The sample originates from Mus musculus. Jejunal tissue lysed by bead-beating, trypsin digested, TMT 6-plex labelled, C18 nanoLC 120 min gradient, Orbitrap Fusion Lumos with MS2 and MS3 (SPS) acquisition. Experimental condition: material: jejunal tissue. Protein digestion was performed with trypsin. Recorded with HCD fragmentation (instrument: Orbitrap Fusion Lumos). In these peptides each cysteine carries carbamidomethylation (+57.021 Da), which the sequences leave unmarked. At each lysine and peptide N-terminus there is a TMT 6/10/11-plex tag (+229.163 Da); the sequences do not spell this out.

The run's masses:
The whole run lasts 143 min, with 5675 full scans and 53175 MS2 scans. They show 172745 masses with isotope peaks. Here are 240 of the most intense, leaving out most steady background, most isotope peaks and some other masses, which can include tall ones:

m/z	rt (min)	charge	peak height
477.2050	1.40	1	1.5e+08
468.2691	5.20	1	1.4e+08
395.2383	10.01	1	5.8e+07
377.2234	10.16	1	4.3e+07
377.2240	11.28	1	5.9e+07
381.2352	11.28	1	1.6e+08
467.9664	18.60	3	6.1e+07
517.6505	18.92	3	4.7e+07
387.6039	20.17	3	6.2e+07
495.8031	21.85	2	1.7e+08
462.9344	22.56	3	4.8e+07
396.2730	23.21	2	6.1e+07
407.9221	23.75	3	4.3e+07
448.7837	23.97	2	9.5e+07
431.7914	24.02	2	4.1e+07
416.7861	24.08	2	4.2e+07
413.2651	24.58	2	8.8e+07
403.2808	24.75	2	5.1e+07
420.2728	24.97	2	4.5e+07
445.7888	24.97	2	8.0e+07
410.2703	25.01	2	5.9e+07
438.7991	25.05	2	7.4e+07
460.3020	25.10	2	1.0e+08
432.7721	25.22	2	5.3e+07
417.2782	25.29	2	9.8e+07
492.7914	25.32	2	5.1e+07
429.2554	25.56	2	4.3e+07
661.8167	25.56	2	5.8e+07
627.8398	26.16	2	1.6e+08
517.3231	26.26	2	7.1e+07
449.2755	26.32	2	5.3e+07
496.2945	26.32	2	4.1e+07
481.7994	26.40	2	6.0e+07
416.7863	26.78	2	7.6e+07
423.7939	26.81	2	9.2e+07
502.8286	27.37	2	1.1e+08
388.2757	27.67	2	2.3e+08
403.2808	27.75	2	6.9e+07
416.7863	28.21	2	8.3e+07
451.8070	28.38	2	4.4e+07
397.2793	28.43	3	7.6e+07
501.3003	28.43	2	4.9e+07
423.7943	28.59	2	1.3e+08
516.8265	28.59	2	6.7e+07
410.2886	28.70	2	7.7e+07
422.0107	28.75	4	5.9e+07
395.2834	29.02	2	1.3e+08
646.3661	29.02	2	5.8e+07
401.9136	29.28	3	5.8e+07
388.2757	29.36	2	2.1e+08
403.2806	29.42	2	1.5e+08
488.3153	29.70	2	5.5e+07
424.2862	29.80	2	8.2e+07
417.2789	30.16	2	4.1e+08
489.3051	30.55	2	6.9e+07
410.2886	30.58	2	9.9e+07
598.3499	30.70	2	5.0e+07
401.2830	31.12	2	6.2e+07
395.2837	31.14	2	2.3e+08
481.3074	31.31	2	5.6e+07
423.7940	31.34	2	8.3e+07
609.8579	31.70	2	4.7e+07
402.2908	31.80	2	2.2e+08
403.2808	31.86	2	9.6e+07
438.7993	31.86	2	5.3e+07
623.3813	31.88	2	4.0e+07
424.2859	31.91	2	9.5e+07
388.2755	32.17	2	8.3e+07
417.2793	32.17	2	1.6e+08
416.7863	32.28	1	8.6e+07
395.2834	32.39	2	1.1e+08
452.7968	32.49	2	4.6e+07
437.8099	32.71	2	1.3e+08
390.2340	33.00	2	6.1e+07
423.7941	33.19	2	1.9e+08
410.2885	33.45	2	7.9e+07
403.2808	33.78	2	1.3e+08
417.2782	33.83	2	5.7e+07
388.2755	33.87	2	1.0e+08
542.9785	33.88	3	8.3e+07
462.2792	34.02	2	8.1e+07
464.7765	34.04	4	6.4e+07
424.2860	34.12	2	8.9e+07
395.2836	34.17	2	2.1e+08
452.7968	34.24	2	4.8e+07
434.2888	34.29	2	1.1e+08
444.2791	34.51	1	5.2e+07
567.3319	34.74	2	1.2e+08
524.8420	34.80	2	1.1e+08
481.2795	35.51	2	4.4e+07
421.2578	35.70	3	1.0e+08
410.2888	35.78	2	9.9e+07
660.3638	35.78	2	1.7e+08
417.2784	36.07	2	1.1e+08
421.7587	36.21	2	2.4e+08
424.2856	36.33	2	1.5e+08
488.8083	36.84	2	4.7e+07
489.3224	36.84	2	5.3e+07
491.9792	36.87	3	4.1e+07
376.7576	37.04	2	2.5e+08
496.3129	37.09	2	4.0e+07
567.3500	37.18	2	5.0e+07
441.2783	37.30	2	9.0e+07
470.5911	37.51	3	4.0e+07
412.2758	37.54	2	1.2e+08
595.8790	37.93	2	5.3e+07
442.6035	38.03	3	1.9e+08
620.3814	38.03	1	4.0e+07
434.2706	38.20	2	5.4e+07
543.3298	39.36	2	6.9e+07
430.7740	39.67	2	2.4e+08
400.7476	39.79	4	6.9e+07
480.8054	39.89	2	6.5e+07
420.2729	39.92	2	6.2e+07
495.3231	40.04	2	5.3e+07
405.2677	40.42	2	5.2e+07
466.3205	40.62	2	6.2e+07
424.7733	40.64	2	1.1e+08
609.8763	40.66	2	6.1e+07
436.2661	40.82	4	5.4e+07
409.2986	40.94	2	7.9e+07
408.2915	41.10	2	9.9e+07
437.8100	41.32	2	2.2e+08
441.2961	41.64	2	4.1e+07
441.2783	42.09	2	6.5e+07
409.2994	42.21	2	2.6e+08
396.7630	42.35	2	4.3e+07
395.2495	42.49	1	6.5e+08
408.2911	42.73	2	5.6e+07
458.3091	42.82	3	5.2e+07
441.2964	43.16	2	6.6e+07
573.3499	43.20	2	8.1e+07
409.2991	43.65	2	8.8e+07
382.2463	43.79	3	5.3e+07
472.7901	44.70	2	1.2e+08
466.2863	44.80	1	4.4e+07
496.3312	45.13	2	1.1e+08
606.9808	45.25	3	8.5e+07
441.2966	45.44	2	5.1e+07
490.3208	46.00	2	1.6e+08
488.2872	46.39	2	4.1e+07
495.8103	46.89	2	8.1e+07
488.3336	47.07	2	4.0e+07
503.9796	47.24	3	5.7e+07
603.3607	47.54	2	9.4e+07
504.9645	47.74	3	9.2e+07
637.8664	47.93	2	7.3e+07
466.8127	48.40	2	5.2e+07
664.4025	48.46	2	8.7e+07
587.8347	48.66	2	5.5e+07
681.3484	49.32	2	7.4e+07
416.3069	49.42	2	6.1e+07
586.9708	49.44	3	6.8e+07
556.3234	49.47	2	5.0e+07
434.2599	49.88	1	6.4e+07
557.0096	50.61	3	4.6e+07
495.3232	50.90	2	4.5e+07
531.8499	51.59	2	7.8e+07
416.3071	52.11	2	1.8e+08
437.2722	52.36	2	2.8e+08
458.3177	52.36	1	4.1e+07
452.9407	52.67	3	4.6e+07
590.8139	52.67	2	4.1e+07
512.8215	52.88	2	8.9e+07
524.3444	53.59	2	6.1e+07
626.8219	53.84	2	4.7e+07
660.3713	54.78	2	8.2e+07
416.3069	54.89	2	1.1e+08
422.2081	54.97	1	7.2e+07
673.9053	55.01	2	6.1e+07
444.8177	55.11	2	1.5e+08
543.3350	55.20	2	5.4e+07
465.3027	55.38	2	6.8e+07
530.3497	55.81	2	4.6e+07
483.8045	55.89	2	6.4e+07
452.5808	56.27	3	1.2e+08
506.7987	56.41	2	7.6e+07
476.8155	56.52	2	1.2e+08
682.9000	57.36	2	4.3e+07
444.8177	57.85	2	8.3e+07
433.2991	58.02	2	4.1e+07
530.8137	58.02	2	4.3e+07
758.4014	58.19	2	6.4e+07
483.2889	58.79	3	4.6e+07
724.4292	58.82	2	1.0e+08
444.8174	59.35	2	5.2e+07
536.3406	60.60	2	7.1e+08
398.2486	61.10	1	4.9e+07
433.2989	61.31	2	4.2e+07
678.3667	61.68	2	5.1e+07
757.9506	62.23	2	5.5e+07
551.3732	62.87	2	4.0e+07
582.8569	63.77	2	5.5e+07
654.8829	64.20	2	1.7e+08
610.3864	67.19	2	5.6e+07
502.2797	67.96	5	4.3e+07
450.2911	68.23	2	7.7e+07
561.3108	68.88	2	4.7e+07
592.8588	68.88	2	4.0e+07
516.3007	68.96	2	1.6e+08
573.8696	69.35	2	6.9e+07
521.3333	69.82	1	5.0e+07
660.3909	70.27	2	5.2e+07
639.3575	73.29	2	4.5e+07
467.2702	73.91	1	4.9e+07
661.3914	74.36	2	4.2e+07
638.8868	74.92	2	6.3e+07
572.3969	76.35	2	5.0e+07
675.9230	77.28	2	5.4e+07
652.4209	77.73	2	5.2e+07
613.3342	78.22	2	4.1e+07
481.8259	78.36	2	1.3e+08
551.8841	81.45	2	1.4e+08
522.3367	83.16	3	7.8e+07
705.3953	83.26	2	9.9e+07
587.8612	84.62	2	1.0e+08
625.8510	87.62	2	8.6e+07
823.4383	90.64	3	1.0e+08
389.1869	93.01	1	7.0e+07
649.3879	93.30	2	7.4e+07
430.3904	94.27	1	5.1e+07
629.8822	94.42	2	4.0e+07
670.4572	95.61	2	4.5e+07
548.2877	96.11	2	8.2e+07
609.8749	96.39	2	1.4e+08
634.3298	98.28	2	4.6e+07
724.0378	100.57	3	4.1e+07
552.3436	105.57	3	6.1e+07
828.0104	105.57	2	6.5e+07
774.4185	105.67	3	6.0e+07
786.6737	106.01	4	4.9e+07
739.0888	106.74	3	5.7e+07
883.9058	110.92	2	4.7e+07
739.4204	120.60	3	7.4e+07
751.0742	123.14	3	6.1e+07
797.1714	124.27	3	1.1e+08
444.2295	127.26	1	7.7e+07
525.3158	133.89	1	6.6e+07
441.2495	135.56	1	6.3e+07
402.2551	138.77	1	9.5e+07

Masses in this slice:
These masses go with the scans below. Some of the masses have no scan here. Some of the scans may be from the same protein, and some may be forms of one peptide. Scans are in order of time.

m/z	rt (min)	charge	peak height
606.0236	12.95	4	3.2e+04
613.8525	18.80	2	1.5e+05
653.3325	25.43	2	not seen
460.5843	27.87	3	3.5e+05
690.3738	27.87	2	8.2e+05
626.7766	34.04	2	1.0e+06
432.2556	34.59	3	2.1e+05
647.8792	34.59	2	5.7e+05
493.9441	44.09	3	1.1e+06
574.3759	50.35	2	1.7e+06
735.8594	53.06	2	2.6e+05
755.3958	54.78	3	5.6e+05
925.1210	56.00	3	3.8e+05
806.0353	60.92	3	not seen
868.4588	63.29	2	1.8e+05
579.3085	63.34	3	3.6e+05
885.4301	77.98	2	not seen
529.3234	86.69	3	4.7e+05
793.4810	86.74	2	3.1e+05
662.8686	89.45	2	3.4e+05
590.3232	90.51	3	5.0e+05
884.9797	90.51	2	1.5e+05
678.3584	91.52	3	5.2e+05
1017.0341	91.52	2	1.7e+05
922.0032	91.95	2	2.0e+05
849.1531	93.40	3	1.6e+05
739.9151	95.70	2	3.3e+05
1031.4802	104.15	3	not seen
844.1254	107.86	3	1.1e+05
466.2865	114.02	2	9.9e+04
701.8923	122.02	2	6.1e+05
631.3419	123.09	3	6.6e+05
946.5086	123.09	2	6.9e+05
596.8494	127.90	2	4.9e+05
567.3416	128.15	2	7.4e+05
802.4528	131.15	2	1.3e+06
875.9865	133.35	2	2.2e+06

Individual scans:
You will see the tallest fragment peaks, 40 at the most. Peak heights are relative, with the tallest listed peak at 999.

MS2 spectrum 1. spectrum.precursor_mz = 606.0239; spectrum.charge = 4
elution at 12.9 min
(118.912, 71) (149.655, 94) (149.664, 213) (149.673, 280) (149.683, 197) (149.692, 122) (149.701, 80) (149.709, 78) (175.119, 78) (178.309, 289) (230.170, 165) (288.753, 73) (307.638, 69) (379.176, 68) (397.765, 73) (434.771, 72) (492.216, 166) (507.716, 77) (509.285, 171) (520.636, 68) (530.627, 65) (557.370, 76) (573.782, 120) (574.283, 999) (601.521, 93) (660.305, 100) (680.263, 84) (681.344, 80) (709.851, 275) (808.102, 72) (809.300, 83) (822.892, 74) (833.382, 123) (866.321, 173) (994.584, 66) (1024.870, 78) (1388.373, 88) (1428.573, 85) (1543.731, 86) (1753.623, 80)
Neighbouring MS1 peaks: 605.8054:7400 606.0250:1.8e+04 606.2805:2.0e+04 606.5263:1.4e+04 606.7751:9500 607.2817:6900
Sequences that fit:
1) EGEDKPCSGHGECQCGR [0.99]
From: Integrin beta-4 (Itgb4, A2A863)
Peaks accounted for:
y1 +R	175.12
y5	680.26
y6 +E	809.30
y7 +G	866.32
b4	660.31
b5 2+ +K	509.29
b8 2+ +PCS	681.34
b9 2+ +G	709.85
prec-H2O 4+	601.52
tag ion	230.17

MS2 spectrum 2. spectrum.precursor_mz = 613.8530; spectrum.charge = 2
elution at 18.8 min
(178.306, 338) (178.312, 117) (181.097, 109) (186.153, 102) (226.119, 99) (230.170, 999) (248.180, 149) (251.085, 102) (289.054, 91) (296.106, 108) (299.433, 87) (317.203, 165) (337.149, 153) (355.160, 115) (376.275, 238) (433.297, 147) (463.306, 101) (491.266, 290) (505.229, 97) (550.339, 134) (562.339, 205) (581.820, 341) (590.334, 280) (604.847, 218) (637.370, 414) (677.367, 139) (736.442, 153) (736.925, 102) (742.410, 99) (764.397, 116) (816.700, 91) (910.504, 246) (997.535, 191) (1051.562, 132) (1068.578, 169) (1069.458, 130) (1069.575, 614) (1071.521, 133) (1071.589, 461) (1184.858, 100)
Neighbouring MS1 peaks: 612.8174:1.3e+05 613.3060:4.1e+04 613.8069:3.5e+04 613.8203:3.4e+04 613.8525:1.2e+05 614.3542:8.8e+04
Sequences that fit:
1) SSSVSSSK [0.99]
From: DNA damage-binding protein 1 (Ddb1, Q3U1J4)
Peaks accounted for:
y1 +K	376.28
y2 +S	463.31
y3 +S	550.34
y4 +S	637.37
y5 +V	736.44
y7 +SS	910.50
b1 +S	317.20
b3 +SS	491.27
b4 +V	590.33
b5 +S	677.37
b6 +S	764.40
a4	562.34
prec-H2O 2+	604.85
tag ion	230.17

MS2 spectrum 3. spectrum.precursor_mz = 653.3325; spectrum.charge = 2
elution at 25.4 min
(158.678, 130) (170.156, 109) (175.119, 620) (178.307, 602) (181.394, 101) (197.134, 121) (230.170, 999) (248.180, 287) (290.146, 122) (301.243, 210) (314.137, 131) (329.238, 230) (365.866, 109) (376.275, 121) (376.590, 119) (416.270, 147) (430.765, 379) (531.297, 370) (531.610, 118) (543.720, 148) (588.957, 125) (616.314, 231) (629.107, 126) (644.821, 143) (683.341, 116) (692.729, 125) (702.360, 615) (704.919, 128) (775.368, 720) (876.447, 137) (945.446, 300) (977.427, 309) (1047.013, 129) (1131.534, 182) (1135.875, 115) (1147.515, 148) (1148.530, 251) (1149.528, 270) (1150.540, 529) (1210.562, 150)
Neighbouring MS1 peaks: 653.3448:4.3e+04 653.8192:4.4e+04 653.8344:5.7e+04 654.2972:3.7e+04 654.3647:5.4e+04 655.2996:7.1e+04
Sequences that fit:
1) VSDGNINSDR [0.99]
From: Spectrin beta chain, non-erythrocytic 1 (Sptbn1, Q62261)
Peaks accounted for:
y1 +R	175.12
y2 +D	290.15
y7	775.37
y9 +SD	977.43
b1 +V	329.24
b2 +S	416.27
b3 +D	531.30
b5 +GN	702.36
a1	301.24
prec-NH3 2+	644.82
tag ion	230.17

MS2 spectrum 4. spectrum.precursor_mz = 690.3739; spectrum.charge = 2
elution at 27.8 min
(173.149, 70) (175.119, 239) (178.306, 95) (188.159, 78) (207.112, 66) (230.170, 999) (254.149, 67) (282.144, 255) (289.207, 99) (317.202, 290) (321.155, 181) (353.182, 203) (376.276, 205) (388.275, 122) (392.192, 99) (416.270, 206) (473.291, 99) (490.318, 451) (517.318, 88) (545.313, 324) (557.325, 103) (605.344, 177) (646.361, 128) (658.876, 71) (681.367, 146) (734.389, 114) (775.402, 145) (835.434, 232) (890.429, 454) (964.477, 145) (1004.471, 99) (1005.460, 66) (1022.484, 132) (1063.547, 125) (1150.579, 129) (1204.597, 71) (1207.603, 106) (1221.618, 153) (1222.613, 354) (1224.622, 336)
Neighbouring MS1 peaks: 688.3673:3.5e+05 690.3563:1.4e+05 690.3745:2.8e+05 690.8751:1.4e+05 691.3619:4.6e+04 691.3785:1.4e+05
Sequences that fit:
1) SVETEDNK [0.99]
From: Spectrin beta chain, non-erythrocytic 1 (Sptbn1, Q62261)
Peaks accounted for:
y1 +K	376.28
y2 +N	490.32
y3 +D	605.34
y4 +E	734.39
y5 +T	835.43
y6 +E	964.48
y7 +V	1063.55
b1 +S	317.20
b2 +V	416.27
b3 +E	545.31
b4 +T	646.36
b5 +E	775.40
b6 +D	890.43
b7 +N	1004.47
y2-NH3	473.29
a1	289.21
a2	388.28
a3	517.32
prec-H2O 2+	681.37
tag ion	230.17

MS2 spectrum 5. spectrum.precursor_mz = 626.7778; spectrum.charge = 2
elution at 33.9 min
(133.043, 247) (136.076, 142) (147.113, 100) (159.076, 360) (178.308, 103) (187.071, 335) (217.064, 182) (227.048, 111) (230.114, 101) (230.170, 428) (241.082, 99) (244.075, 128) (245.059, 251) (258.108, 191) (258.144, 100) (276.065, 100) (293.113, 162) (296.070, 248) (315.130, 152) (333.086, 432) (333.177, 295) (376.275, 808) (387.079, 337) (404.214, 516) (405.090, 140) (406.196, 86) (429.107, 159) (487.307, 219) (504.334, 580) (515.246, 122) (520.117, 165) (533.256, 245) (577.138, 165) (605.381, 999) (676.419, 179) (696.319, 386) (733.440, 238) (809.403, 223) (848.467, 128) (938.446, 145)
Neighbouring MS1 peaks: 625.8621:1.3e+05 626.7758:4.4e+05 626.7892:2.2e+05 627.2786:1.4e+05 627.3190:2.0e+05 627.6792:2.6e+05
Sequences that fit:
1) SCDCPLSNA [0.40]
From: Integrin beta-4 (Itgb4, A2A863), if the peptide is right
Peaks accounted for:
y4	404.21
y2-NH3	187.07
immonium C(cam)	133.04
tag ion	230.17

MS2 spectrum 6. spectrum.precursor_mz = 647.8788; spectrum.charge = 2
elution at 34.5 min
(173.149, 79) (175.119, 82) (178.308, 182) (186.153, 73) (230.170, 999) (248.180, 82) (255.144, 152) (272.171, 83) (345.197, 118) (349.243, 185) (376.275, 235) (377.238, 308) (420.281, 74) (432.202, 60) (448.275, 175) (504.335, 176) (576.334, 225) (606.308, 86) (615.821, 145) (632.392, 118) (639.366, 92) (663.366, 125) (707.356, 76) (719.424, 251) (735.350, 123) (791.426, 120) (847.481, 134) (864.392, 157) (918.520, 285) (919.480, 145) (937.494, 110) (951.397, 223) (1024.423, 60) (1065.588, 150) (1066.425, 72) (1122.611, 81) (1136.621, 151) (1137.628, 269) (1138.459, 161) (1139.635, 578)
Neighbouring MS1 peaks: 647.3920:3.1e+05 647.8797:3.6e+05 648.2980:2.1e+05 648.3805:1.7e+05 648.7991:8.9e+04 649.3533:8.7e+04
Sequences that fit:
1) FAQSQQK [0.99]
From: Malectin (Mlec, Q6ZQI3)
Peaks accounted for:
y1 +K	376.28
y2 +Q	504.34
y3 +Q	632.39
y4 +S	719.42
y5 +Q	847.48
y6 +A	918.52
b1 +F	377.24
b2 +A	448.28
b3 +Q	576.33
b4 +S	663.37
b5 +Q	791.43
b6 +Q	919.48
a1	349.24
a2	420.28
prec-NH3 2+	639.37
tag ion	230.17

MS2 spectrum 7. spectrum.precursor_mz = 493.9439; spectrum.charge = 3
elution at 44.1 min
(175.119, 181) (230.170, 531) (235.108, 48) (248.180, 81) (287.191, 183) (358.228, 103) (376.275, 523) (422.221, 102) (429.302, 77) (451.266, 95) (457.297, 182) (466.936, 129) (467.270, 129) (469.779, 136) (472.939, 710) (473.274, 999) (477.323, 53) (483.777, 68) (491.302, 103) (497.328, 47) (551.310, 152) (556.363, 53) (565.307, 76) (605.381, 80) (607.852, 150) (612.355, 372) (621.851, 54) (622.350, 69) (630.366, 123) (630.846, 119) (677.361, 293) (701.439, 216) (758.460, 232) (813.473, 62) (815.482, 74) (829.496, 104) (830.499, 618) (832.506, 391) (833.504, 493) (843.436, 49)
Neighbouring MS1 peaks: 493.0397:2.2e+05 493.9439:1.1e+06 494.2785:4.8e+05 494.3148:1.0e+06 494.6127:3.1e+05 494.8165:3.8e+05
Sequences that fit: unidentified

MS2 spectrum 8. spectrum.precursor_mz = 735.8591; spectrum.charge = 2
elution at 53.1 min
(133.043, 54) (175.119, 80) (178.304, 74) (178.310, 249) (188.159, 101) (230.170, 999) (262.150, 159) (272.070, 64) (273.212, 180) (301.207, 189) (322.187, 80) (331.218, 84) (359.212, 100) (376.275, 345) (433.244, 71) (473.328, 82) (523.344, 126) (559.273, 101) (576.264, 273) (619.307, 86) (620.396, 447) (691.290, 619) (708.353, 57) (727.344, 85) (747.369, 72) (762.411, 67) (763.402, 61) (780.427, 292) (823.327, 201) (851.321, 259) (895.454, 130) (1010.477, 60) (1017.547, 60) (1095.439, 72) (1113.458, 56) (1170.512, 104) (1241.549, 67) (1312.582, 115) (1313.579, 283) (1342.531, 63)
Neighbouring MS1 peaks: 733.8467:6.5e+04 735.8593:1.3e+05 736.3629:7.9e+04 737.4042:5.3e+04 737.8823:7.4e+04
Sequences that fit:
1) ACDDCPFK [0.99]
From: Integrin beta-4 (Itgb4, A2A863)
Peaks accounted for:
y1 +K	376.28
y2 +F	523.34
y3 +P	620.40
y4 +C	780.43
y5 +D	895.45
y6 +D	1010.48
y7 +C	1170.51
b1 +A	301.21
b3 +CD	576.26
b4 +D	691.29
b5 +C	851.32
b7 +PF	1095.44
y4-H2O	762.41
y4-NH3	763.40
a1	273.21
a2	433.24
a5	823.33
prec-NH3 2+	727.34
immonium C(cam)	133.04
tag ion	230.17

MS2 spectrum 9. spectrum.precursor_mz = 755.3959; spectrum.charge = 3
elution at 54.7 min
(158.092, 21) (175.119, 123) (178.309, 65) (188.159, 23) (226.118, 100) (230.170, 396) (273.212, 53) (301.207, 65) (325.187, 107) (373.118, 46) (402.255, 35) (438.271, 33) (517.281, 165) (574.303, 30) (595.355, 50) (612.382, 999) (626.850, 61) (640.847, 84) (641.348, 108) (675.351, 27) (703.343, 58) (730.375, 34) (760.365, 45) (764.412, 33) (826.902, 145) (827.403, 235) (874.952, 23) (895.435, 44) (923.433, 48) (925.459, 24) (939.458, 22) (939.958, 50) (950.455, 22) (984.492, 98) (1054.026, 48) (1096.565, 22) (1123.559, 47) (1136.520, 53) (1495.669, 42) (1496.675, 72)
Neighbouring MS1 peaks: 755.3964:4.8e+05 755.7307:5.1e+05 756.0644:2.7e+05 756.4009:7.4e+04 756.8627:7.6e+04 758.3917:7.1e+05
Sequences that fit:
1) ATDGEGYKPCDPQVIR [0.99]
From: Spectrin beta chain, non-erythrocytic 1 (Sptbn1, Q62261)
Peaks accounted for:
y1 +R	175.12
y5	612.38
y8 +PCD	984.49
b1 +A	301.21
b2 +T	402.26
b3 +D	517.28
b4 +G	574.30
b5 +E	703.34
b6 +G	760.37
b7 +Y	923.43
b8 2+ +K	640.85
b11 2+ +PCD	826.90
b13 2+ +PQ	939.46
y1-NH3	158.09
y5-NH3	595.36
a1	273.21
a5	675.35
a7	895.44
internal PQ	226.12
internal PQV	325.19
internal PCD	373.12
internal PQVI	438.27
internal KPCD	730.38
tag ion	230.17
b8 2+ 13C	641.35
b11 2+ 13C	827.40

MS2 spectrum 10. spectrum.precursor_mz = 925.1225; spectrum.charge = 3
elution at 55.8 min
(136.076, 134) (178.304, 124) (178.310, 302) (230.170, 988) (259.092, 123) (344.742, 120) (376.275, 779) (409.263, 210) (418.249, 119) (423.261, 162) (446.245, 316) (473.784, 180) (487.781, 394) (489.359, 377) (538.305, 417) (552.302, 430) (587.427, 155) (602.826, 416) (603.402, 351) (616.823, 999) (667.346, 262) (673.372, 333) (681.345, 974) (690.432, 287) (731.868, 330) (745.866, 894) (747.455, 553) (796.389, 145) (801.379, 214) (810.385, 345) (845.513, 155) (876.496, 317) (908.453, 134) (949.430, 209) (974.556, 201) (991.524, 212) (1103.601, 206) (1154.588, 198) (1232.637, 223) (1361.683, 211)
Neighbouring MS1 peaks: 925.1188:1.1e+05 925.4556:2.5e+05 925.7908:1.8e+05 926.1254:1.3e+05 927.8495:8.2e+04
Sequences that fit:
1) KEEEEEEEEYDEGSNLK [0.99]
From: Malectin (Mlec, Q6ZQI3)
Peaks accounted for:
y1 +K	376.28
y2 +L	489.36
y3 +N	603.40
y4 +S	690.43
y5 +G	747.46
y6 +E	876.50
y7 +D	991.52
y8 +Y	1154.59
b1 +K	587.43
b3 +EE	845.51
b3 2+	423.26
b4 +E	974.56
b4 2+	487.78
b5 +E	1103.60
b5 2+	552.30
b6 +E	1232.64
b6 2+	616.82
b7 +E	1361.68
b7 2+	681.35
b8 2+ +E	745.87
b9 2+ +E	810.39
b11 2+ +YD	949.43
b9-H2O 2+	801.38
internal EE	259.09
immonium Y	136.08
tag ion	230.17

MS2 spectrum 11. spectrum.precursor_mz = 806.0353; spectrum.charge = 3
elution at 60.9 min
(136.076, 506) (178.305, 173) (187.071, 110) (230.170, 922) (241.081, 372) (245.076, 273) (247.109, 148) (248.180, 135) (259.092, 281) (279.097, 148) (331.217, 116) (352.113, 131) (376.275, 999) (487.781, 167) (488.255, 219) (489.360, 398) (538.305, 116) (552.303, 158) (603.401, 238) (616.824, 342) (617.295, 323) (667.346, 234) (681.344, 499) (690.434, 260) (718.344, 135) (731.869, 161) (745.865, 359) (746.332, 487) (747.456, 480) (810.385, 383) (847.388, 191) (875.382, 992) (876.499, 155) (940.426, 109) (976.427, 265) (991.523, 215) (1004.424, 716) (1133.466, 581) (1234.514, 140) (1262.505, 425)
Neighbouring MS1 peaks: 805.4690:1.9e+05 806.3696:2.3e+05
Against scan 10, this peptide measures about 357.26 Da lighter. The peaks in common include that scan's y1, y2, y3, y4, y5, y6 and y7. Shifted by that mass: that scan's b3 to 488.26 (b2 here), b4 to 617.30 (b3 here), b5 to 746.33 (b4 here), b6 to 875.38 (b5 here), b7 to 1004.42 (b6 here).
Sequences that fit:
1) EEEEEEEEYDEGSNLK [0.99]
From: Malectin (Mlec, Q6ZQI3)
Peaks accounted for:
y1 +K	376.28
y2 +L	489.36
y3 +N	603.40
y4 +S	690.43
y5 +G	747.46
y6 +E	876.50
y7 +D	991.52
b2 +EE	488.26
b3 +E	617.30
b4 +E	746.33
b5 +E	875.38
b6 +E	1004.42
b7 +E	1133.47
b8 +E	1262.51
a1	331.22
a4	718.34
a5	847.39
a6	976.43
a8	1234.51
internal EG	187.07
internal EE-H2O	241.08
internal DE	245.08
internal EE	259.09
internal YD	279.10
immonium Y	136.08
tag ion	230.17

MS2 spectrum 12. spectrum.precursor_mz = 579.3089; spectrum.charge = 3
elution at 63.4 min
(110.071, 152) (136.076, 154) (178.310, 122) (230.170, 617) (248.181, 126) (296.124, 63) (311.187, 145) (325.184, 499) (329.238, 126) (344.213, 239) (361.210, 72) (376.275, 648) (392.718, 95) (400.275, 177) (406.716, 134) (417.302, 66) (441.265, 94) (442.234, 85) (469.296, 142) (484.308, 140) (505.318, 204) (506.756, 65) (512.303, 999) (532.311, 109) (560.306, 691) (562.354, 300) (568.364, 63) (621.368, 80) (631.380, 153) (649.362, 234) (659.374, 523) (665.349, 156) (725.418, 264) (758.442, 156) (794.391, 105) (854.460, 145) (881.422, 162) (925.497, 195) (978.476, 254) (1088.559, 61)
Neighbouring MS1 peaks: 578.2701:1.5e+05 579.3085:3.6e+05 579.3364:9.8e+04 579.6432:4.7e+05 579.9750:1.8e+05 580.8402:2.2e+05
Sequences that fit:
1) VACVVPSECEK [0.99]
From: Solute carrier family 5 member 4B (Slc5a4b, Q91ZP4)
Peaks accounted for:
y1 +K	376.28
y2 +E	505.32
y3 +C	665.35
y4 +E	794.39
y5 +S	881.42
y6 +P	978.48
b1 +V	329.24
b2 +A	400.28
b3 +C	560.31
b4 +V	659.37
b5 +V	758.44
a3	532.31
a4	631.38
tag ion	230.17

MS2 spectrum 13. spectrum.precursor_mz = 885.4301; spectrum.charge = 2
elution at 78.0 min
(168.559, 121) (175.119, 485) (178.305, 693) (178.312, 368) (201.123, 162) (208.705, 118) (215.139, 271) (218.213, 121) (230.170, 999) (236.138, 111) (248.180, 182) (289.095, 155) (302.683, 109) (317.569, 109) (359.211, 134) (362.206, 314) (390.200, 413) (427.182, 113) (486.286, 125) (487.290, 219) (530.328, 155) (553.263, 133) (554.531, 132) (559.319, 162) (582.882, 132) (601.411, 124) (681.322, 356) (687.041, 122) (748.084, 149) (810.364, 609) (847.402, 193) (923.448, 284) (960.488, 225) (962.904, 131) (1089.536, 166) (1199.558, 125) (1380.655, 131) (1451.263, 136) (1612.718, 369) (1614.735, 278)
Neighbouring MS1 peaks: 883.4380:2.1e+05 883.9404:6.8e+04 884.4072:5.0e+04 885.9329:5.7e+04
Sequences that fit:
1) CYQELCQLAAER [0.99]
From: Spectrin beta chain, non-erythrocytic 1 (Sptbn1, Q62261)
Peaks accounted for:
y1 +R	175.12
y5	559.32
y7 +CQ	847.40
y8 +L	960.49
y9 +E	1089.54
y11 +YQ	1380.66
b1 +C	390.20
b2 +Y	553.26
b3 +Q	681.32
b4 +E	810.36
b5 +L	923.45
a1	362.21
tag ion	230.17

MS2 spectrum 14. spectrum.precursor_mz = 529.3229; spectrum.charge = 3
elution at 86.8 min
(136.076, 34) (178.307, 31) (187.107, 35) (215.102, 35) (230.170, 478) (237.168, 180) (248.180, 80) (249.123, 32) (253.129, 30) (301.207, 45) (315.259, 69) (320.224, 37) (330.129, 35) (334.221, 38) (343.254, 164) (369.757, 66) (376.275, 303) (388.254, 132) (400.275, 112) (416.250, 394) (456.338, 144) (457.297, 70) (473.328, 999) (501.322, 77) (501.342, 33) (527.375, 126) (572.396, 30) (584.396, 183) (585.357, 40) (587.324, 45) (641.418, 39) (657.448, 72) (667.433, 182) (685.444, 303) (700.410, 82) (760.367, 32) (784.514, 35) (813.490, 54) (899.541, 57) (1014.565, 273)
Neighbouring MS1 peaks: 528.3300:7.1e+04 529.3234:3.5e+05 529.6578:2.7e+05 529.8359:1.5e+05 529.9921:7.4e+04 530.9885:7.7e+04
Sequences that fit:
1) ILAGTVDDVPK [0.99]
From: Malectin (Mlec, Q6ZQI3)
Peaks accounted for:
y1 +K	376.28
y2 +P	473.33
y2 2+	237.17
y3 +V	572.40
b1 +I	343.25
b2 +L	456.34
b3 +A	527.38
b4 +G	584.40
b5 +T	685.44
b6 +V	784.51
b7 +D	899.54
b8 +D	1014.57
b5-H2O	667.43
a1	315.26
a5	657.45
internal VD-CO	187.11
internal VD	215.10
internal VDD	330.13
tag ion	230.17

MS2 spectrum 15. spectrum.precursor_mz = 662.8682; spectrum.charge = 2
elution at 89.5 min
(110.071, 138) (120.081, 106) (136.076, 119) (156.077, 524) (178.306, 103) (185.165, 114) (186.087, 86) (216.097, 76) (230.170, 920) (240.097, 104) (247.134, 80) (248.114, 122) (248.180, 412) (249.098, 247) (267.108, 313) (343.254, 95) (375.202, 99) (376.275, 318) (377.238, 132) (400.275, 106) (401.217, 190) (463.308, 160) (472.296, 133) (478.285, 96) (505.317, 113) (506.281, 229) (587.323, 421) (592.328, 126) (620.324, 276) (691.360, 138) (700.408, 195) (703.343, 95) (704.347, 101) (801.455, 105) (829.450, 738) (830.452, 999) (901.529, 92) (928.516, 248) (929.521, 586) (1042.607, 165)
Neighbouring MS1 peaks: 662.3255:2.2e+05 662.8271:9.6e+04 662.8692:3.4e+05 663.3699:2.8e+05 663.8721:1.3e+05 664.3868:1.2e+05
Sequences that fit:
1) LEDLEVIQH [0.99]
From: Spectrin beta chain, non-erythrocytic 1 (Sptbn1, Q62261)
Peaks accounted for:
y1 +H	156.08
b1 +L	343.25
b2 +E	472.30
b3 +D	587.32
b4 +L	700.41
b5 +E	829.45
b6 +V	928.52
y2-NH3	267.11
a5	801.46
immonium H	110.07
tag ion	230.17

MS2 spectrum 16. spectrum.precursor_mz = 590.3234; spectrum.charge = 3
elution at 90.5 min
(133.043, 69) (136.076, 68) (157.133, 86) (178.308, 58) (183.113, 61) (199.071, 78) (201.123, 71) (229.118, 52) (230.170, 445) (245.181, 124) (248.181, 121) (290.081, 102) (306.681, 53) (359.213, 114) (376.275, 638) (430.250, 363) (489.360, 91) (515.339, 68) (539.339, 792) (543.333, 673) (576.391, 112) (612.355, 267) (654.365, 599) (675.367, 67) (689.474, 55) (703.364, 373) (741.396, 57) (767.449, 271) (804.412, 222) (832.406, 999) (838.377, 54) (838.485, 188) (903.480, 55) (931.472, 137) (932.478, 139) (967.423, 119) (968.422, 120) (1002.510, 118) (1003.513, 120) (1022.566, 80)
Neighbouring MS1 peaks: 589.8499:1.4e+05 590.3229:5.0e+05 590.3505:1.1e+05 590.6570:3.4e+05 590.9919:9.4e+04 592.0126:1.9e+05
Sequences that fit:
1) EAICEVALDYK [0.99]
From: Spectrin beta chain, non-erythrocytic 1 (Sptbn1, Q62261)
Peaks accounted for:
y1 +K	376.28
y2 +Y	539.34
y3 +D	654.37
y4 +L	767.45
y5 +A	838.49
b1 +E	359.21
b2 +A	430.25
b3 +I	543.33
b4 +C	703.36
b5 +E	832.41
b6 +V	931.47
b7 +A	1002.51
a3	515.34
a4	675.37
a5	804.41
a6	903.48
internal EV-CO	201.12
internal EV	229.12
internal CE	290.08
immonium C(cam)	133.04
immonium Y	136.08
tag ion	230.17
b6 13C	932.48
b7 13C	1003.51

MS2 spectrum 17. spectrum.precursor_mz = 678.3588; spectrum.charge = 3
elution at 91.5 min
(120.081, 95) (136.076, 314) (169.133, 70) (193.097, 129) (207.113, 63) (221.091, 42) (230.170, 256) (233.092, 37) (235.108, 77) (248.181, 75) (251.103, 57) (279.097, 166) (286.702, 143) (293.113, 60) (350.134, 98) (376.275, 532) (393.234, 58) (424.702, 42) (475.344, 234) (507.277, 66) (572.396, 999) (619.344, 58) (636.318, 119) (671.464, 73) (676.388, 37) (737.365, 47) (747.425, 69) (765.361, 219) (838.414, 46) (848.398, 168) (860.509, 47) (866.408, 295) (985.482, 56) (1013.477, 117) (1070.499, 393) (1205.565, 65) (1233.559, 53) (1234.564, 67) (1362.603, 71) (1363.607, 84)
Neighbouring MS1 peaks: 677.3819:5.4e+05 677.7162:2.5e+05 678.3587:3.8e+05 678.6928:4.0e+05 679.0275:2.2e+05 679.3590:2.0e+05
Sequences that fit:
1) YNEETFGYEVPVK [0.99]
From: Malectin (Mlec, Q6ZQI3)
Peaks accounted for:
y1 +K	376.28
y2 +V	475.34
y3 +P	572.40
y3 2+	286.70
y4 +V	671.46
b1 +Y	393.23
b2 +N	507.28
b3 +E	636.32
b4 +E	765.36
b5 +T	866.41
b6 +F	1013.48
b7 +G	1070.50
b8 +Y	1233.56
b9 +E	1362.60
b5-H2O	848.40
a4	737.37
a5	838.41
a6	985.48
a8	1205.57
internal GY-CO	193.10
internal GY	221.09
internal YE	293.11
internal GYE	350.13
immonium F	120.08
immonium Y	136.08
tag ion	230.17
b8 13C	1234.56
b9 13C	1363.61

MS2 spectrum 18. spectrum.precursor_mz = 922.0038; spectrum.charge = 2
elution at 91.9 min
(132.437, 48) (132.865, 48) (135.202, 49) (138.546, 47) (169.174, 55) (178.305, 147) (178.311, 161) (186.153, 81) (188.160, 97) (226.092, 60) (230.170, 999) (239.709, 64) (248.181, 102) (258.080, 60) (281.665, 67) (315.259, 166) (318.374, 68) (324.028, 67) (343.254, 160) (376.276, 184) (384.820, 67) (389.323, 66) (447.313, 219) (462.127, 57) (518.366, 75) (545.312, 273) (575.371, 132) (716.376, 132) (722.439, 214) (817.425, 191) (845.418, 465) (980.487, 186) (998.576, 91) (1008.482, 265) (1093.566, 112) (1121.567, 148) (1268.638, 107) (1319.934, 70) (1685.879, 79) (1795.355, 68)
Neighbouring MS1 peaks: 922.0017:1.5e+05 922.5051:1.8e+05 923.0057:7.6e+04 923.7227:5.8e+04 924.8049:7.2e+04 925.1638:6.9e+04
Sequences that fit:
1) LSDGNEYLFQAK [0.99]
From: Spectrin beta chain, non-erythrocytic 1 (Sptbn1, Q62261)
Peaks accounted for:
y1 +K	376.28
y2 +A	447.31
y3 +Q	575.37
y4 +F	722.44
b1 +L	343.25
b3 +SD	545.31
b5 +GN	716.38
b6 +E	845.42
b7 +Y	1008.48
b8 +L	1121.57
b9 +F	1268.64
a1	315.26
a6	817.43
a7	980.49
a8	1093.57
tag ion	230.17

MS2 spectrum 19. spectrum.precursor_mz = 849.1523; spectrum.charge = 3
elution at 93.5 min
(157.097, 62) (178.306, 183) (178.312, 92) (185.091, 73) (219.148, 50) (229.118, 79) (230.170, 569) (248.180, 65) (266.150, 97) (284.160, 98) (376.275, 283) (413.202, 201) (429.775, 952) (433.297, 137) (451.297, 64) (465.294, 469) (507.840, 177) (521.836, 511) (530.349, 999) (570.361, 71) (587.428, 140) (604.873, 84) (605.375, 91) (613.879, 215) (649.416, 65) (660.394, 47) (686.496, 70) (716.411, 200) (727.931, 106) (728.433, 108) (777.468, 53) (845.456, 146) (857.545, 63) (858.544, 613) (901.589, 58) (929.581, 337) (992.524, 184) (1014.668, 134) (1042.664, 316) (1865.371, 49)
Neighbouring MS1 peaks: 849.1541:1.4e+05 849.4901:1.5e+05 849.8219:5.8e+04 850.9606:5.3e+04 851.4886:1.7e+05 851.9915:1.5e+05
Sequences that fit:
1) KVGDAIPSVEVFEGEPGK [0.99]
From: Peroxiredoxin-5, mitochondrial (Prdx5, P99029)
Peaks accounted for:
y1 +K	376.28
y2 +G	433.30
y3 +P	530.35
y5 +GE	716.41
y6 +E	845.46
y7 +F	992.52
b1 +K	587.43
b2 +V	686.50
b4 +GD	858.54
b4 2+	429.78
b5 +A	929.58
b5 2+	465.29
b6 +I	1042.66
b6 2+	521.84
b7 2+ +P	570.36
b8 2+ +S	613.88
b10 2+ +VE	727.93
b11 2+ +V	777.47
b8-H2O 2+	604.87
a5	901.59
a6	1014.67
internal VG	157.10
internal PS	185.09
internal VE	229.12
internal PSV-H2O	266.15
internal PSV	284.16
internal PSVE	413.20
tag ion	230.17
b8-H2O 2+ 13C	605.38
b10 2+ 13C	728.43

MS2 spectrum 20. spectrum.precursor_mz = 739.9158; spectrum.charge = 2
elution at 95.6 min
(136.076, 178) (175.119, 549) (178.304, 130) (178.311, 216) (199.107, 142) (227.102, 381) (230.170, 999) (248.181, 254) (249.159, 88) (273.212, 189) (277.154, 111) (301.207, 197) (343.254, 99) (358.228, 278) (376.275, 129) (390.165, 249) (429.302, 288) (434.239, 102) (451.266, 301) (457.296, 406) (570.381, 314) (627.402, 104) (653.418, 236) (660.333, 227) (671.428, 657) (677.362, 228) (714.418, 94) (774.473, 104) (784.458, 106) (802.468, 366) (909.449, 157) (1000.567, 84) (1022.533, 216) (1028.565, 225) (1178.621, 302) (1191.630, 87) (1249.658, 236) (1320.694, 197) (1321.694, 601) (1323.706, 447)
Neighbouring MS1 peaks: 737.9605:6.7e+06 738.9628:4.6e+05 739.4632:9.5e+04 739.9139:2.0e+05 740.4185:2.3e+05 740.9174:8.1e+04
Sequences that fit:
1) AGVLTMPEYLR [0.99]
From: Solute carrier family 5 member 4B (Slc5a4b, Q91ZP4)
Peaks accounted for:
y1 +R	175.12
y3 +YL	451.27
y5 +PE	677.36
y7 +TM	909.45
y8 +L	1022.53
y10 +GV	1178.62
b1 +A	301.21
b2 +G	358.23
b3 +V	457.30
b4 +L	570.38
b5 +T	671.43
b6 +M	802.47
b8 +PE	1028.57
b9 +Y	1191.63
y3-NH3	434.24
y5-NH3	660.33
b5-H2O	653.42
b6-H2O	784.46
a1	273.21
a3	429.30
a6	774.47
a8	1000.57
internal PE-CO	199.11
internal PE	227.10
internal YL-CO	249.16
internal YL	277.15
internal PEY	390.17
immonium Y	136.08
tag ion	230.17

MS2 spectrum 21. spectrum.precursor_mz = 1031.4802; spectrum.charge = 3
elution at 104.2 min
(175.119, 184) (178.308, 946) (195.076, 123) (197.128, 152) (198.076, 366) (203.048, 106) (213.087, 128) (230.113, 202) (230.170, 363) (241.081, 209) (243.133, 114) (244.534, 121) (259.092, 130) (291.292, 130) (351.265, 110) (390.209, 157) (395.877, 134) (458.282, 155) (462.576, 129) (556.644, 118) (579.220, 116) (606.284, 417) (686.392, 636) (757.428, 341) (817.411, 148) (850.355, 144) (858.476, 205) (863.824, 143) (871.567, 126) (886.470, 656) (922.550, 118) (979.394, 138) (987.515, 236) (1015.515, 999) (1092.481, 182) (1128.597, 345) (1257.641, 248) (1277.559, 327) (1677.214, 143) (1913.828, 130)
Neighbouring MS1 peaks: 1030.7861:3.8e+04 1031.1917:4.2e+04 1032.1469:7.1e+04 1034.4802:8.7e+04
Sequences that fit:
1) IDLDAEELETQEEAGGALEEDSEQSR [0.99]
From: Solute carrier family 5 member 4B (Slc5a4b, Q91ZP4)
Peaks accounted for:
y1 +R	175.12
y3 +QS	390.21
y5 +SE	606.28
y7 +ED	850.36
y8 +E	979.39
y9 +L	1092.48
y12 +GGA	1277.56
b2 +ID	458.28
b4 +LD	686.39
b5 +A	757.43
b6 +E	886.47
b7 +E	1015.52
b8 +L	1128.60
b9 +E	1257.64
a6	858.48
a7	987.52
internal TQ	230.11
internal EE-H2O	241.08
internal EL	243.13
internal EE	259.09
tag ion	230.17

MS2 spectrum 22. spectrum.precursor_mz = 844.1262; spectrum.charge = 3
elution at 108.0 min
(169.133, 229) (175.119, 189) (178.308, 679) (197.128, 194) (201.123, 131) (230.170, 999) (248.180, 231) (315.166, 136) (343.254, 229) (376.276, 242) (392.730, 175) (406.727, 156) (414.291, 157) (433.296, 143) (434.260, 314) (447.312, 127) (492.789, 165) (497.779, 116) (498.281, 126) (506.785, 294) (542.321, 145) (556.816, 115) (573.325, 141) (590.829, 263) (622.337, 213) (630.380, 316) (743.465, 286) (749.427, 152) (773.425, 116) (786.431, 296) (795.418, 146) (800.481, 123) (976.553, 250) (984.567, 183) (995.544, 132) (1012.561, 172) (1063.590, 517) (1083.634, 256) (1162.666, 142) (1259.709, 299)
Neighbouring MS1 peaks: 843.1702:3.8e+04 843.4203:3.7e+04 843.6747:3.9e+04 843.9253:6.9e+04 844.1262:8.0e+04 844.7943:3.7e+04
Sequences that fit:
1) ARPEELSVCPVSGGLSNLLFR [0.90]
From: Choline/ethanolamine kinase (Chkb, O55229)
Peaks accounted for:
y1 +R	175.12
y6	749.43
y9 +GGL	976.55
y10 +S	1063.59
y11 +V	1162.67
y12 +P	1259.71
b5 2+	406.73
b7 +LS	1012.56
b7 2+	506.79
y11-NH3 2+	573.33
b5-NH3	795.42
b7-NH3	995.54
b7-H2O 2+	497.78
a7	984.57
internal LSN	315.17
tag ion	230.17
b7-H2O 2+ 13C	498.28

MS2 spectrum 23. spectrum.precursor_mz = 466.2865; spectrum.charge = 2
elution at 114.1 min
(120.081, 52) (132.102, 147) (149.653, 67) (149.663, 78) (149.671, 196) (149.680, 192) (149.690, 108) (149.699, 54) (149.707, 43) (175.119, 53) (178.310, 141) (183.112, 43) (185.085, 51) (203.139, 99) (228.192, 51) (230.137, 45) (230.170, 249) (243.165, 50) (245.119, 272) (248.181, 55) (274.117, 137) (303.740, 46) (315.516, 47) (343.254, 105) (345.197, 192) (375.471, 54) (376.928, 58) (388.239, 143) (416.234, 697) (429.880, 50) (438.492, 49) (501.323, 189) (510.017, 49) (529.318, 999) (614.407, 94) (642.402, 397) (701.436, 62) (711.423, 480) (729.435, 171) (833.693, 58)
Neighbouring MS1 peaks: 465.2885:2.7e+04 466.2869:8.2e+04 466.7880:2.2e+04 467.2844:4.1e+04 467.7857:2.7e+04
Sequences that fit:
1) DALLSAL [0.99]
From: Spectrin beta chain, non-erythrocytic 1 (Sptbn1, Q62261)
Peaks accounted for:
y1 +L	132.10
y2 +A	203.14
b1 +D	345.20
b2 +A	416.23
b3 +L	529.32
b4 +L	642.40
b5 +S	729.44
b5-H2O	711.42
a2	388.24
a3	501.32
a4	614.41
a5	701.44
tag ion	230.17

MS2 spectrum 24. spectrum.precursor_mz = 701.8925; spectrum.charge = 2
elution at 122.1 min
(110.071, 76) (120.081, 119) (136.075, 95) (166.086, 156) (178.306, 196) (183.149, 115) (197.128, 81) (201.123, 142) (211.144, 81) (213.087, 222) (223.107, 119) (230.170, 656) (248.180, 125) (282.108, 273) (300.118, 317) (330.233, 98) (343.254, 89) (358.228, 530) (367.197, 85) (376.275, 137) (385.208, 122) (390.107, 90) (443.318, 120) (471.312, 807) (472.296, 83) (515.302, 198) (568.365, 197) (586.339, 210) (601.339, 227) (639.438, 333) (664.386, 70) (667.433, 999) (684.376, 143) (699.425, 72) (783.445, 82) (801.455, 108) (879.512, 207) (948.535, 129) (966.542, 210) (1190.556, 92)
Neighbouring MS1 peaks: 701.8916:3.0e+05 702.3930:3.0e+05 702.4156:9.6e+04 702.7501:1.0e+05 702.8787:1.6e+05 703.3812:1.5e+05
Sequences that fit:
1) QLPVPDSITGF [0.99]
From: CDGSH iron-sulfur domain-containing protein 2 (Cisd2, Q9CQB5)
Peaks accounted for:
y1 +F	166.09
y2 +G	223.11
b1 +Q	358.23
b2 +L	471.31
b3 +P	568.37
b4 +V	667.43
b6 +PD	879.51
b7 +S	966.54
b7-H2O	948.54
a1	330.23
a2	443.32
a4	639.44
internal LP-CO	183.15
internal PV	197.13
internal SI	201.12
internal LP	211.14
internal PD	213.09
internal PDS-H2O	282.11
internal PDS	300.12
immonium F	120.08
tag ion	230.17

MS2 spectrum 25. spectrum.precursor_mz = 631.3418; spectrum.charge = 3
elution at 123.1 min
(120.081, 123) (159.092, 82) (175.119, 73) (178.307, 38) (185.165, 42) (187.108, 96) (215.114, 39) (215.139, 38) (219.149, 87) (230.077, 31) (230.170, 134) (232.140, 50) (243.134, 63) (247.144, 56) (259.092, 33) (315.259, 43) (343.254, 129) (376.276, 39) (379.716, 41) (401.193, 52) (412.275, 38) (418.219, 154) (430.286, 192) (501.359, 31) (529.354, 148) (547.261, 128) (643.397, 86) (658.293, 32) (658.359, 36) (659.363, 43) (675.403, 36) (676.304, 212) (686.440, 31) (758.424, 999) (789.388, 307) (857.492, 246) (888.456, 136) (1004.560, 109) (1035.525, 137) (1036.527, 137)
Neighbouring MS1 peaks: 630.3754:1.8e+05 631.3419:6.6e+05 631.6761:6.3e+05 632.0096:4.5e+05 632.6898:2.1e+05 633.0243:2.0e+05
Sequences that fit:
1) LSVNDVFVIEEWGR [0.99]
From: Peroxiredoxin-5, mitochondrial (Prdx5, P99029)
Peaks accounted for:
y1 +R	175.12
y2 +G	232.14
y3 +W	418.22
y4 +E	547.26
y5 +E	676.30
y6 +I	789.39
y7 +V	888.46
y8 +F	1035.53
b1 +L	343.25
b2 +S	430.29
b3 +V	529.35
b4 +N	643.40
b5 +D	758.42
b6 +V	857.49
b7 +F	1004.56
y2-NH3	215.11
y3-NH3	401.19
y5-H2O	658.29
b2-H2O	412.28
a1	315.26
a3	501.36
internal SV	187.11
internal IE-CO	215.14
internal VF-CO	219.15
internal ND	230.08
internal IE	243.13
internal VF	247.14
internal EE	259.09
immonium F	120.08
immonium W	159.09
tag ion	230.17
y8 13C	1036.53

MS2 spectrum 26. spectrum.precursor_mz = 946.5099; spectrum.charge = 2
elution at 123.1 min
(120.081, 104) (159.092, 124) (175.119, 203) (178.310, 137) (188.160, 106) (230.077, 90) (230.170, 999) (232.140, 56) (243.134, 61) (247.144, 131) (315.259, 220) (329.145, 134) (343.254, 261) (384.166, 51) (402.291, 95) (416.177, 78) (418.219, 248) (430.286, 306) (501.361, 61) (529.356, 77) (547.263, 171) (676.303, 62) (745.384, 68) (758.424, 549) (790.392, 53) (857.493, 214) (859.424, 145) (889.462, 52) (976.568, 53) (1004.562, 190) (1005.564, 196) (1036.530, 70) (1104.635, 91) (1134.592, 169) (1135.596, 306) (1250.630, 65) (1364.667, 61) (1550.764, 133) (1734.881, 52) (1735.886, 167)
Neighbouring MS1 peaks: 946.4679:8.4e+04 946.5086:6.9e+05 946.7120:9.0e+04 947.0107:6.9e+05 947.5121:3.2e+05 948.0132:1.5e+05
Same neutral mass as scan 25, in a different charge state and at about the same time. Recurring here: scan 25's b5, b6, b7, y1, y2, y3, y4 and y5.
Sequences that fit:
1) LSVNDVFVIEEWGR [0.99]
From: Peroxiredoxin-5, mitochondrial (Prdx5, P99029)
Peaks accounted for:
y1 +R	175.12
y2 +G	232.14
y3 +W	418.22
y4 +E	547.26
y5 +E	676.30
y9	1134.59
b1 +L	343.25
b2 +S	430.29
b3 +V	529.36
b5 +ND	758.42
b6 +V	857.49
b7 +F	1004.56
a1	315.26
a2	402.29
a3	501.36
a7	976.57
internal ND	230.08
internal IE	243.13
internal VF	247.14
internal VND	329.15
internal SVND	416.18
immonium F	120.08
immonium W	159.09
tag ion	230.17
b7 13C	1005.56

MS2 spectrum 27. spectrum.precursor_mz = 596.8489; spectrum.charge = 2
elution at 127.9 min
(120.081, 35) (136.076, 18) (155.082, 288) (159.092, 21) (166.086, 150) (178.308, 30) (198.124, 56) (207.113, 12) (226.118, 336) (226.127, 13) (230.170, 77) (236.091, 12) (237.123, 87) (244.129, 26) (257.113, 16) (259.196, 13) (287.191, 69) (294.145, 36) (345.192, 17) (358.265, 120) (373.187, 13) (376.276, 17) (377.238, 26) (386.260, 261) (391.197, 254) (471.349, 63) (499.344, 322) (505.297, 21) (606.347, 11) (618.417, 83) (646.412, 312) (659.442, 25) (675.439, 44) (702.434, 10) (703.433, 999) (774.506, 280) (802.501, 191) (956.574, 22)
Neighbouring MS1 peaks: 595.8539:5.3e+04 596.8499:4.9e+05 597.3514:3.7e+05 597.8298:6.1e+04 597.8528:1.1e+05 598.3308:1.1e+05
Sequences that fit:
1) GVLFGVPGAF [0.99]
From: Peroxiredoxin-5, mitochondrial (Prdx5, P99029)
Peaks accounted for:
y1 +F	166.09
y2 +A	237.12
y3 +G	294.15
y4 +P	391.20
b1 +G	287.19
b2 +V	386.26
b3 +L	499.34
b4 +F	646.41
b5 +G	703.43
b6 +V	802.50
b8 +PG	956.57
y4-H2O	373.19
a1	259.20
a2	358.27
a3	471.35
a4	618.42
a5	675.44
a6	774.51
internal PG	155.08
internal PGA	226.12
immonium F	120.08
tag ion	230.17

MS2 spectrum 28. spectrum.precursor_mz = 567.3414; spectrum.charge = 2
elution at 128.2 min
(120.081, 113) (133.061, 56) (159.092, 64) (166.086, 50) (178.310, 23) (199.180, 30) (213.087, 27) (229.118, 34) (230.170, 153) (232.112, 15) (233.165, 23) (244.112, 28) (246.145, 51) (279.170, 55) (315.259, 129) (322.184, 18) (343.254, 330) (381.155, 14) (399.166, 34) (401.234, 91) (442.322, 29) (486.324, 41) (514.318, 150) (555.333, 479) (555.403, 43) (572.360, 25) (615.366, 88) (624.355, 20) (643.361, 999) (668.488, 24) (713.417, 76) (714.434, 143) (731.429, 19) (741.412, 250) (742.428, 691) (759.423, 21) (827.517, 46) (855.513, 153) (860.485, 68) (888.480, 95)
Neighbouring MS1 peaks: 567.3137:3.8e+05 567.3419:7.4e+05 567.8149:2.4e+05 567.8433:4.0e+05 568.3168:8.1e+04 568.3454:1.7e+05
Sequences that fit:
1) GNLEVLLF [0.99]
From: Spectrin beta chain, non-erythrocytic 1 (Sptbn1, Q62261) (or a close relative)
Peaks accounted for:
y1 +F	166.09
y2 +L	279.17
b2 +GN	401.23
b3 +L	514.32
b4 +E	643.36
b5 +V	742.43
b6 +L	855.51
a3	486.32
a4	615.37
a5	714.43
a6	827.52
internal EV	229.12
immonium F	120.08
tag ion	230.17

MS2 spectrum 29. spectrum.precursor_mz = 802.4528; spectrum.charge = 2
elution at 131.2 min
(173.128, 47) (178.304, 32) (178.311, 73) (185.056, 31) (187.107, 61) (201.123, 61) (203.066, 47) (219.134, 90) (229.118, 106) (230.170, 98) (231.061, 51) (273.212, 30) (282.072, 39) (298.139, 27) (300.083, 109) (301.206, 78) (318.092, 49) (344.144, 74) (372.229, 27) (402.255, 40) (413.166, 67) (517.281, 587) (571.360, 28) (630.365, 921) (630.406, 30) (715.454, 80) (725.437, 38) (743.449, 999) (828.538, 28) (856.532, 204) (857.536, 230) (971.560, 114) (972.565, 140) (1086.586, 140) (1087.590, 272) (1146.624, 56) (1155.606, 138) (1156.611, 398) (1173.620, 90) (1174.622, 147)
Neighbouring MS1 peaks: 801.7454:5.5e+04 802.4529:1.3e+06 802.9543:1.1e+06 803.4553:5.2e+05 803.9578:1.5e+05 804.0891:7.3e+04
Sequences that fit:
1) ATDLLLDDSLVSL [0.99]
From: Peroxiredoxin-5, mitochondrial (Prdx5, P99029)
Peaks accounted for:
y2 +SL	219.13
b1 +A	301.21
b2 +T	402.26
b3 +D	517.28
b4 +L	630.37
b5 +L	743.45
b6 +L	856.53
b7 +D	971.56
b8 +D	1086.59
b9 +S	1173.62
y2-H2O	201.12
b5-H2O	725.44
b9-H2O	1155.61
a1	273.21
a5	715.45
a6	828.54
internal DS-H2O	185.06
internal VS	187.11
internal DS	203.07
internal DL	229.12
internal DD	231.06
internal DDS-H2O	300.08
internal DDS	318.09
internal LDD	344.14
tag ion	230.17
b7 13C	972.57

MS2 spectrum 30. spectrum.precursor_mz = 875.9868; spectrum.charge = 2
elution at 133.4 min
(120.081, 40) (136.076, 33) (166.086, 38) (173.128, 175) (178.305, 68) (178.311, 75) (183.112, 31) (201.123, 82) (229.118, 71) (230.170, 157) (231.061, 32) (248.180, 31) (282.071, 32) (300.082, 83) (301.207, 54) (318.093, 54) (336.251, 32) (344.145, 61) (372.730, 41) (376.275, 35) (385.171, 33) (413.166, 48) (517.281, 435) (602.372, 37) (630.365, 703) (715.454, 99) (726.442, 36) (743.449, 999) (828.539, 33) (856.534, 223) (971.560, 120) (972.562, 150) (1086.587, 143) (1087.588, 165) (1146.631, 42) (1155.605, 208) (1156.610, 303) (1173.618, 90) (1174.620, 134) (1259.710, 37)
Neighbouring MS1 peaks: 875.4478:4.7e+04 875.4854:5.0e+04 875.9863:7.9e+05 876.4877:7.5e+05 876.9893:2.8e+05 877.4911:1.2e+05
Compared with scan 29, the neutral mass is about 147.07 Da heavier. Shared peaks include that scan's b1, b3, b4, b5, b6, b7, b8 and b9.
Sequences that fit:
1) ATDLLLDDSLVSLF [0.99]
From: Peroxiredoxin-5, mitochondrial (Prdx5, P99029)
Peaks accounted for:
y1 +F	166.09
b1 +A	301.21
b3 +TD	517.28
b4 +L	630.37
b5 +L	743.45
b6 +L	856.53
b7 +D	971.56
b8 +D	1086.59
b9 +S	1173.62
b9-H2O	1155.61
a4	602.37
a5	715.45
a6	828.54
internal SL-CO	173.13
internal SL-H2O	183.11
internal SL	201.12
internal DL	229.12
internal DD	231.06
internal DDS-H2O	300.08
internal DDS	318.09
internal LDD	344.15
immonium F	120.08
tag ion	230.17
b8 13C	1087.59

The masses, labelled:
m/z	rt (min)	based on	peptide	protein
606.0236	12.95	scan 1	EGEDKPCSGHGECQCGR	Itgb4
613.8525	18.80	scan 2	SSSVSSSK	Ddb1
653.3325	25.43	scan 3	VSDGNINSDR	Sptbn1
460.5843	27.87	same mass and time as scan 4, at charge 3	SVETEDNK	Sptbn1
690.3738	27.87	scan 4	SVETEDNK	Sptbn1
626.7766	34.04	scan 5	SCDCPLSNA (only a guess)	Itgb4, if the peptide is right
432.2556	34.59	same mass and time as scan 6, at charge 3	FAQSQQK	Mlec
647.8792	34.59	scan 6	FAQSQQK	Mlec
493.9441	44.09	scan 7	no label	-
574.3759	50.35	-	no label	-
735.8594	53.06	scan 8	ACDDCPFK	Itgb4
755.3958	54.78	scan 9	ATDGEGYKPCDPQVIR	Sptbn1
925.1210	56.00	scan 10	KEEEEEEEEYDEGSNLK	Mlec
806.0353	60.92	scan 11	EEEEEEEEYDEGSNLK	Mlec
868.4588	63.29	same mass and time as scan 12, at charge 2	VACVVPSECEK	Slc5a4b
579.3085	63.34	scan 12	VACVVPSECEK	Slc5a4b
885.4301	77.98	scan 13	CYQELCQLAAER	Sptbn1
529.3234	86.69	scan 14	ILAGTVDDVPK	Mlec
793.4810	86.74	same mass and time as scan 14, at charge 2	ILAGTVDDVPK	Mlec
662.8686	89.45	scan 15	LEDLEVIQH	Sptbn1
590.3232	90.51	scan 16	EAICEVALDYK	Sptbn1
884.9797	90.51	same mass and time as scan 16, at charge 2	EAICEVALDYK	Sptbn1
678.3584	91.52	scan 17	YNEETFGYEVPVK	Mlec
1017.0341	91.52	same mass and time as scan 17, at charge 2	YNEETFGYEVPVK	Mlec
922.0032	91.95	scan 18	LSDGNEYLFQAK	Sptbn1
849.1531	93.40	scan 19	KVGDAIPSVEVFEGEPGK	Prdx5
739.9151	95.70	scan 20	AGVLTMPEYLR	Slc5a4b
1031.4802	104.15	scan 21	IDLDAEELETQEEAGGALEEDSEQSR	Slc5a4b
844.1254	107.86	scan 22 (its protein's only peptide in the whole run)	ARPEELSVCPVSGGLSNLLFR	Chkb (rests on one peptide)
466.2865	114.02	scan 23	DALLSAL	Sptbn1
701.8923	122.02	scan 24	QLPVPDSITGF	Cisd2
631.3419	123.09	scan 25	LSVNDVFVIEEWGR	Prdx5
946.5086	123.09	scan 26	LSVNDVFVIEEWGR	Prdx5
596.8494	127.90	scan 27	GVLFGVPGAF	Prdx5
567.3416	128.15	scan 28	GNLEVLLF	Sptbn1 (or a close relative)
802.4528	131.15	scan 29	ATDLLLDDSLVSL	Prdx5
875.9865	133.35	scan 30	ATDLLLDDSLVSLF	Prdx5

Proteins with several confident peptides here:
- Scans 1 and 8: 2 peptides of Integrin beta-4 (Itgb4, A2A863). These scans cover residues 508-524 and 649-656 of its 1818 residues. Scan 5 may belong here too.
- Scans 3, 4, 9, 13, 15, 16, 18, 23 and 28: 9 peptides of Spectrin beta chain, non-erythrocytic 1 (Sptbn1, Q62261). These scans cover residues 163-170, 360-367, 595-610, 619-630, 881-889, 949-955, 1236-1245, 2258-2268 and 2278-2289 of its 2363 residues. 1 of the peptides could also come from a close relative.
- Scans 6, 10, 11, 14 and 17: 5 peptides of Malectin (Mlec, Q6ZQI3). These scans cover residues 103-115, 131-137, 209-219 and 229-245 of its 291 residues.
- Scans 12, 20 and 21: 3 peptides of Solute carrier family 5 member 4B (Slc5a4b, Q91ZP4). These scans cover residues 123-133, 343-353 and 571-596 of its 660 residues.
- Scans 19, 25, 26, 27, 29 and 30: 5 peptides of Peroxiredoxin-5, mitochondrial (Prdx5, P99029). These scans cover residues 53-70, 83-92, 122-135 and 156-169 of its 210 residues.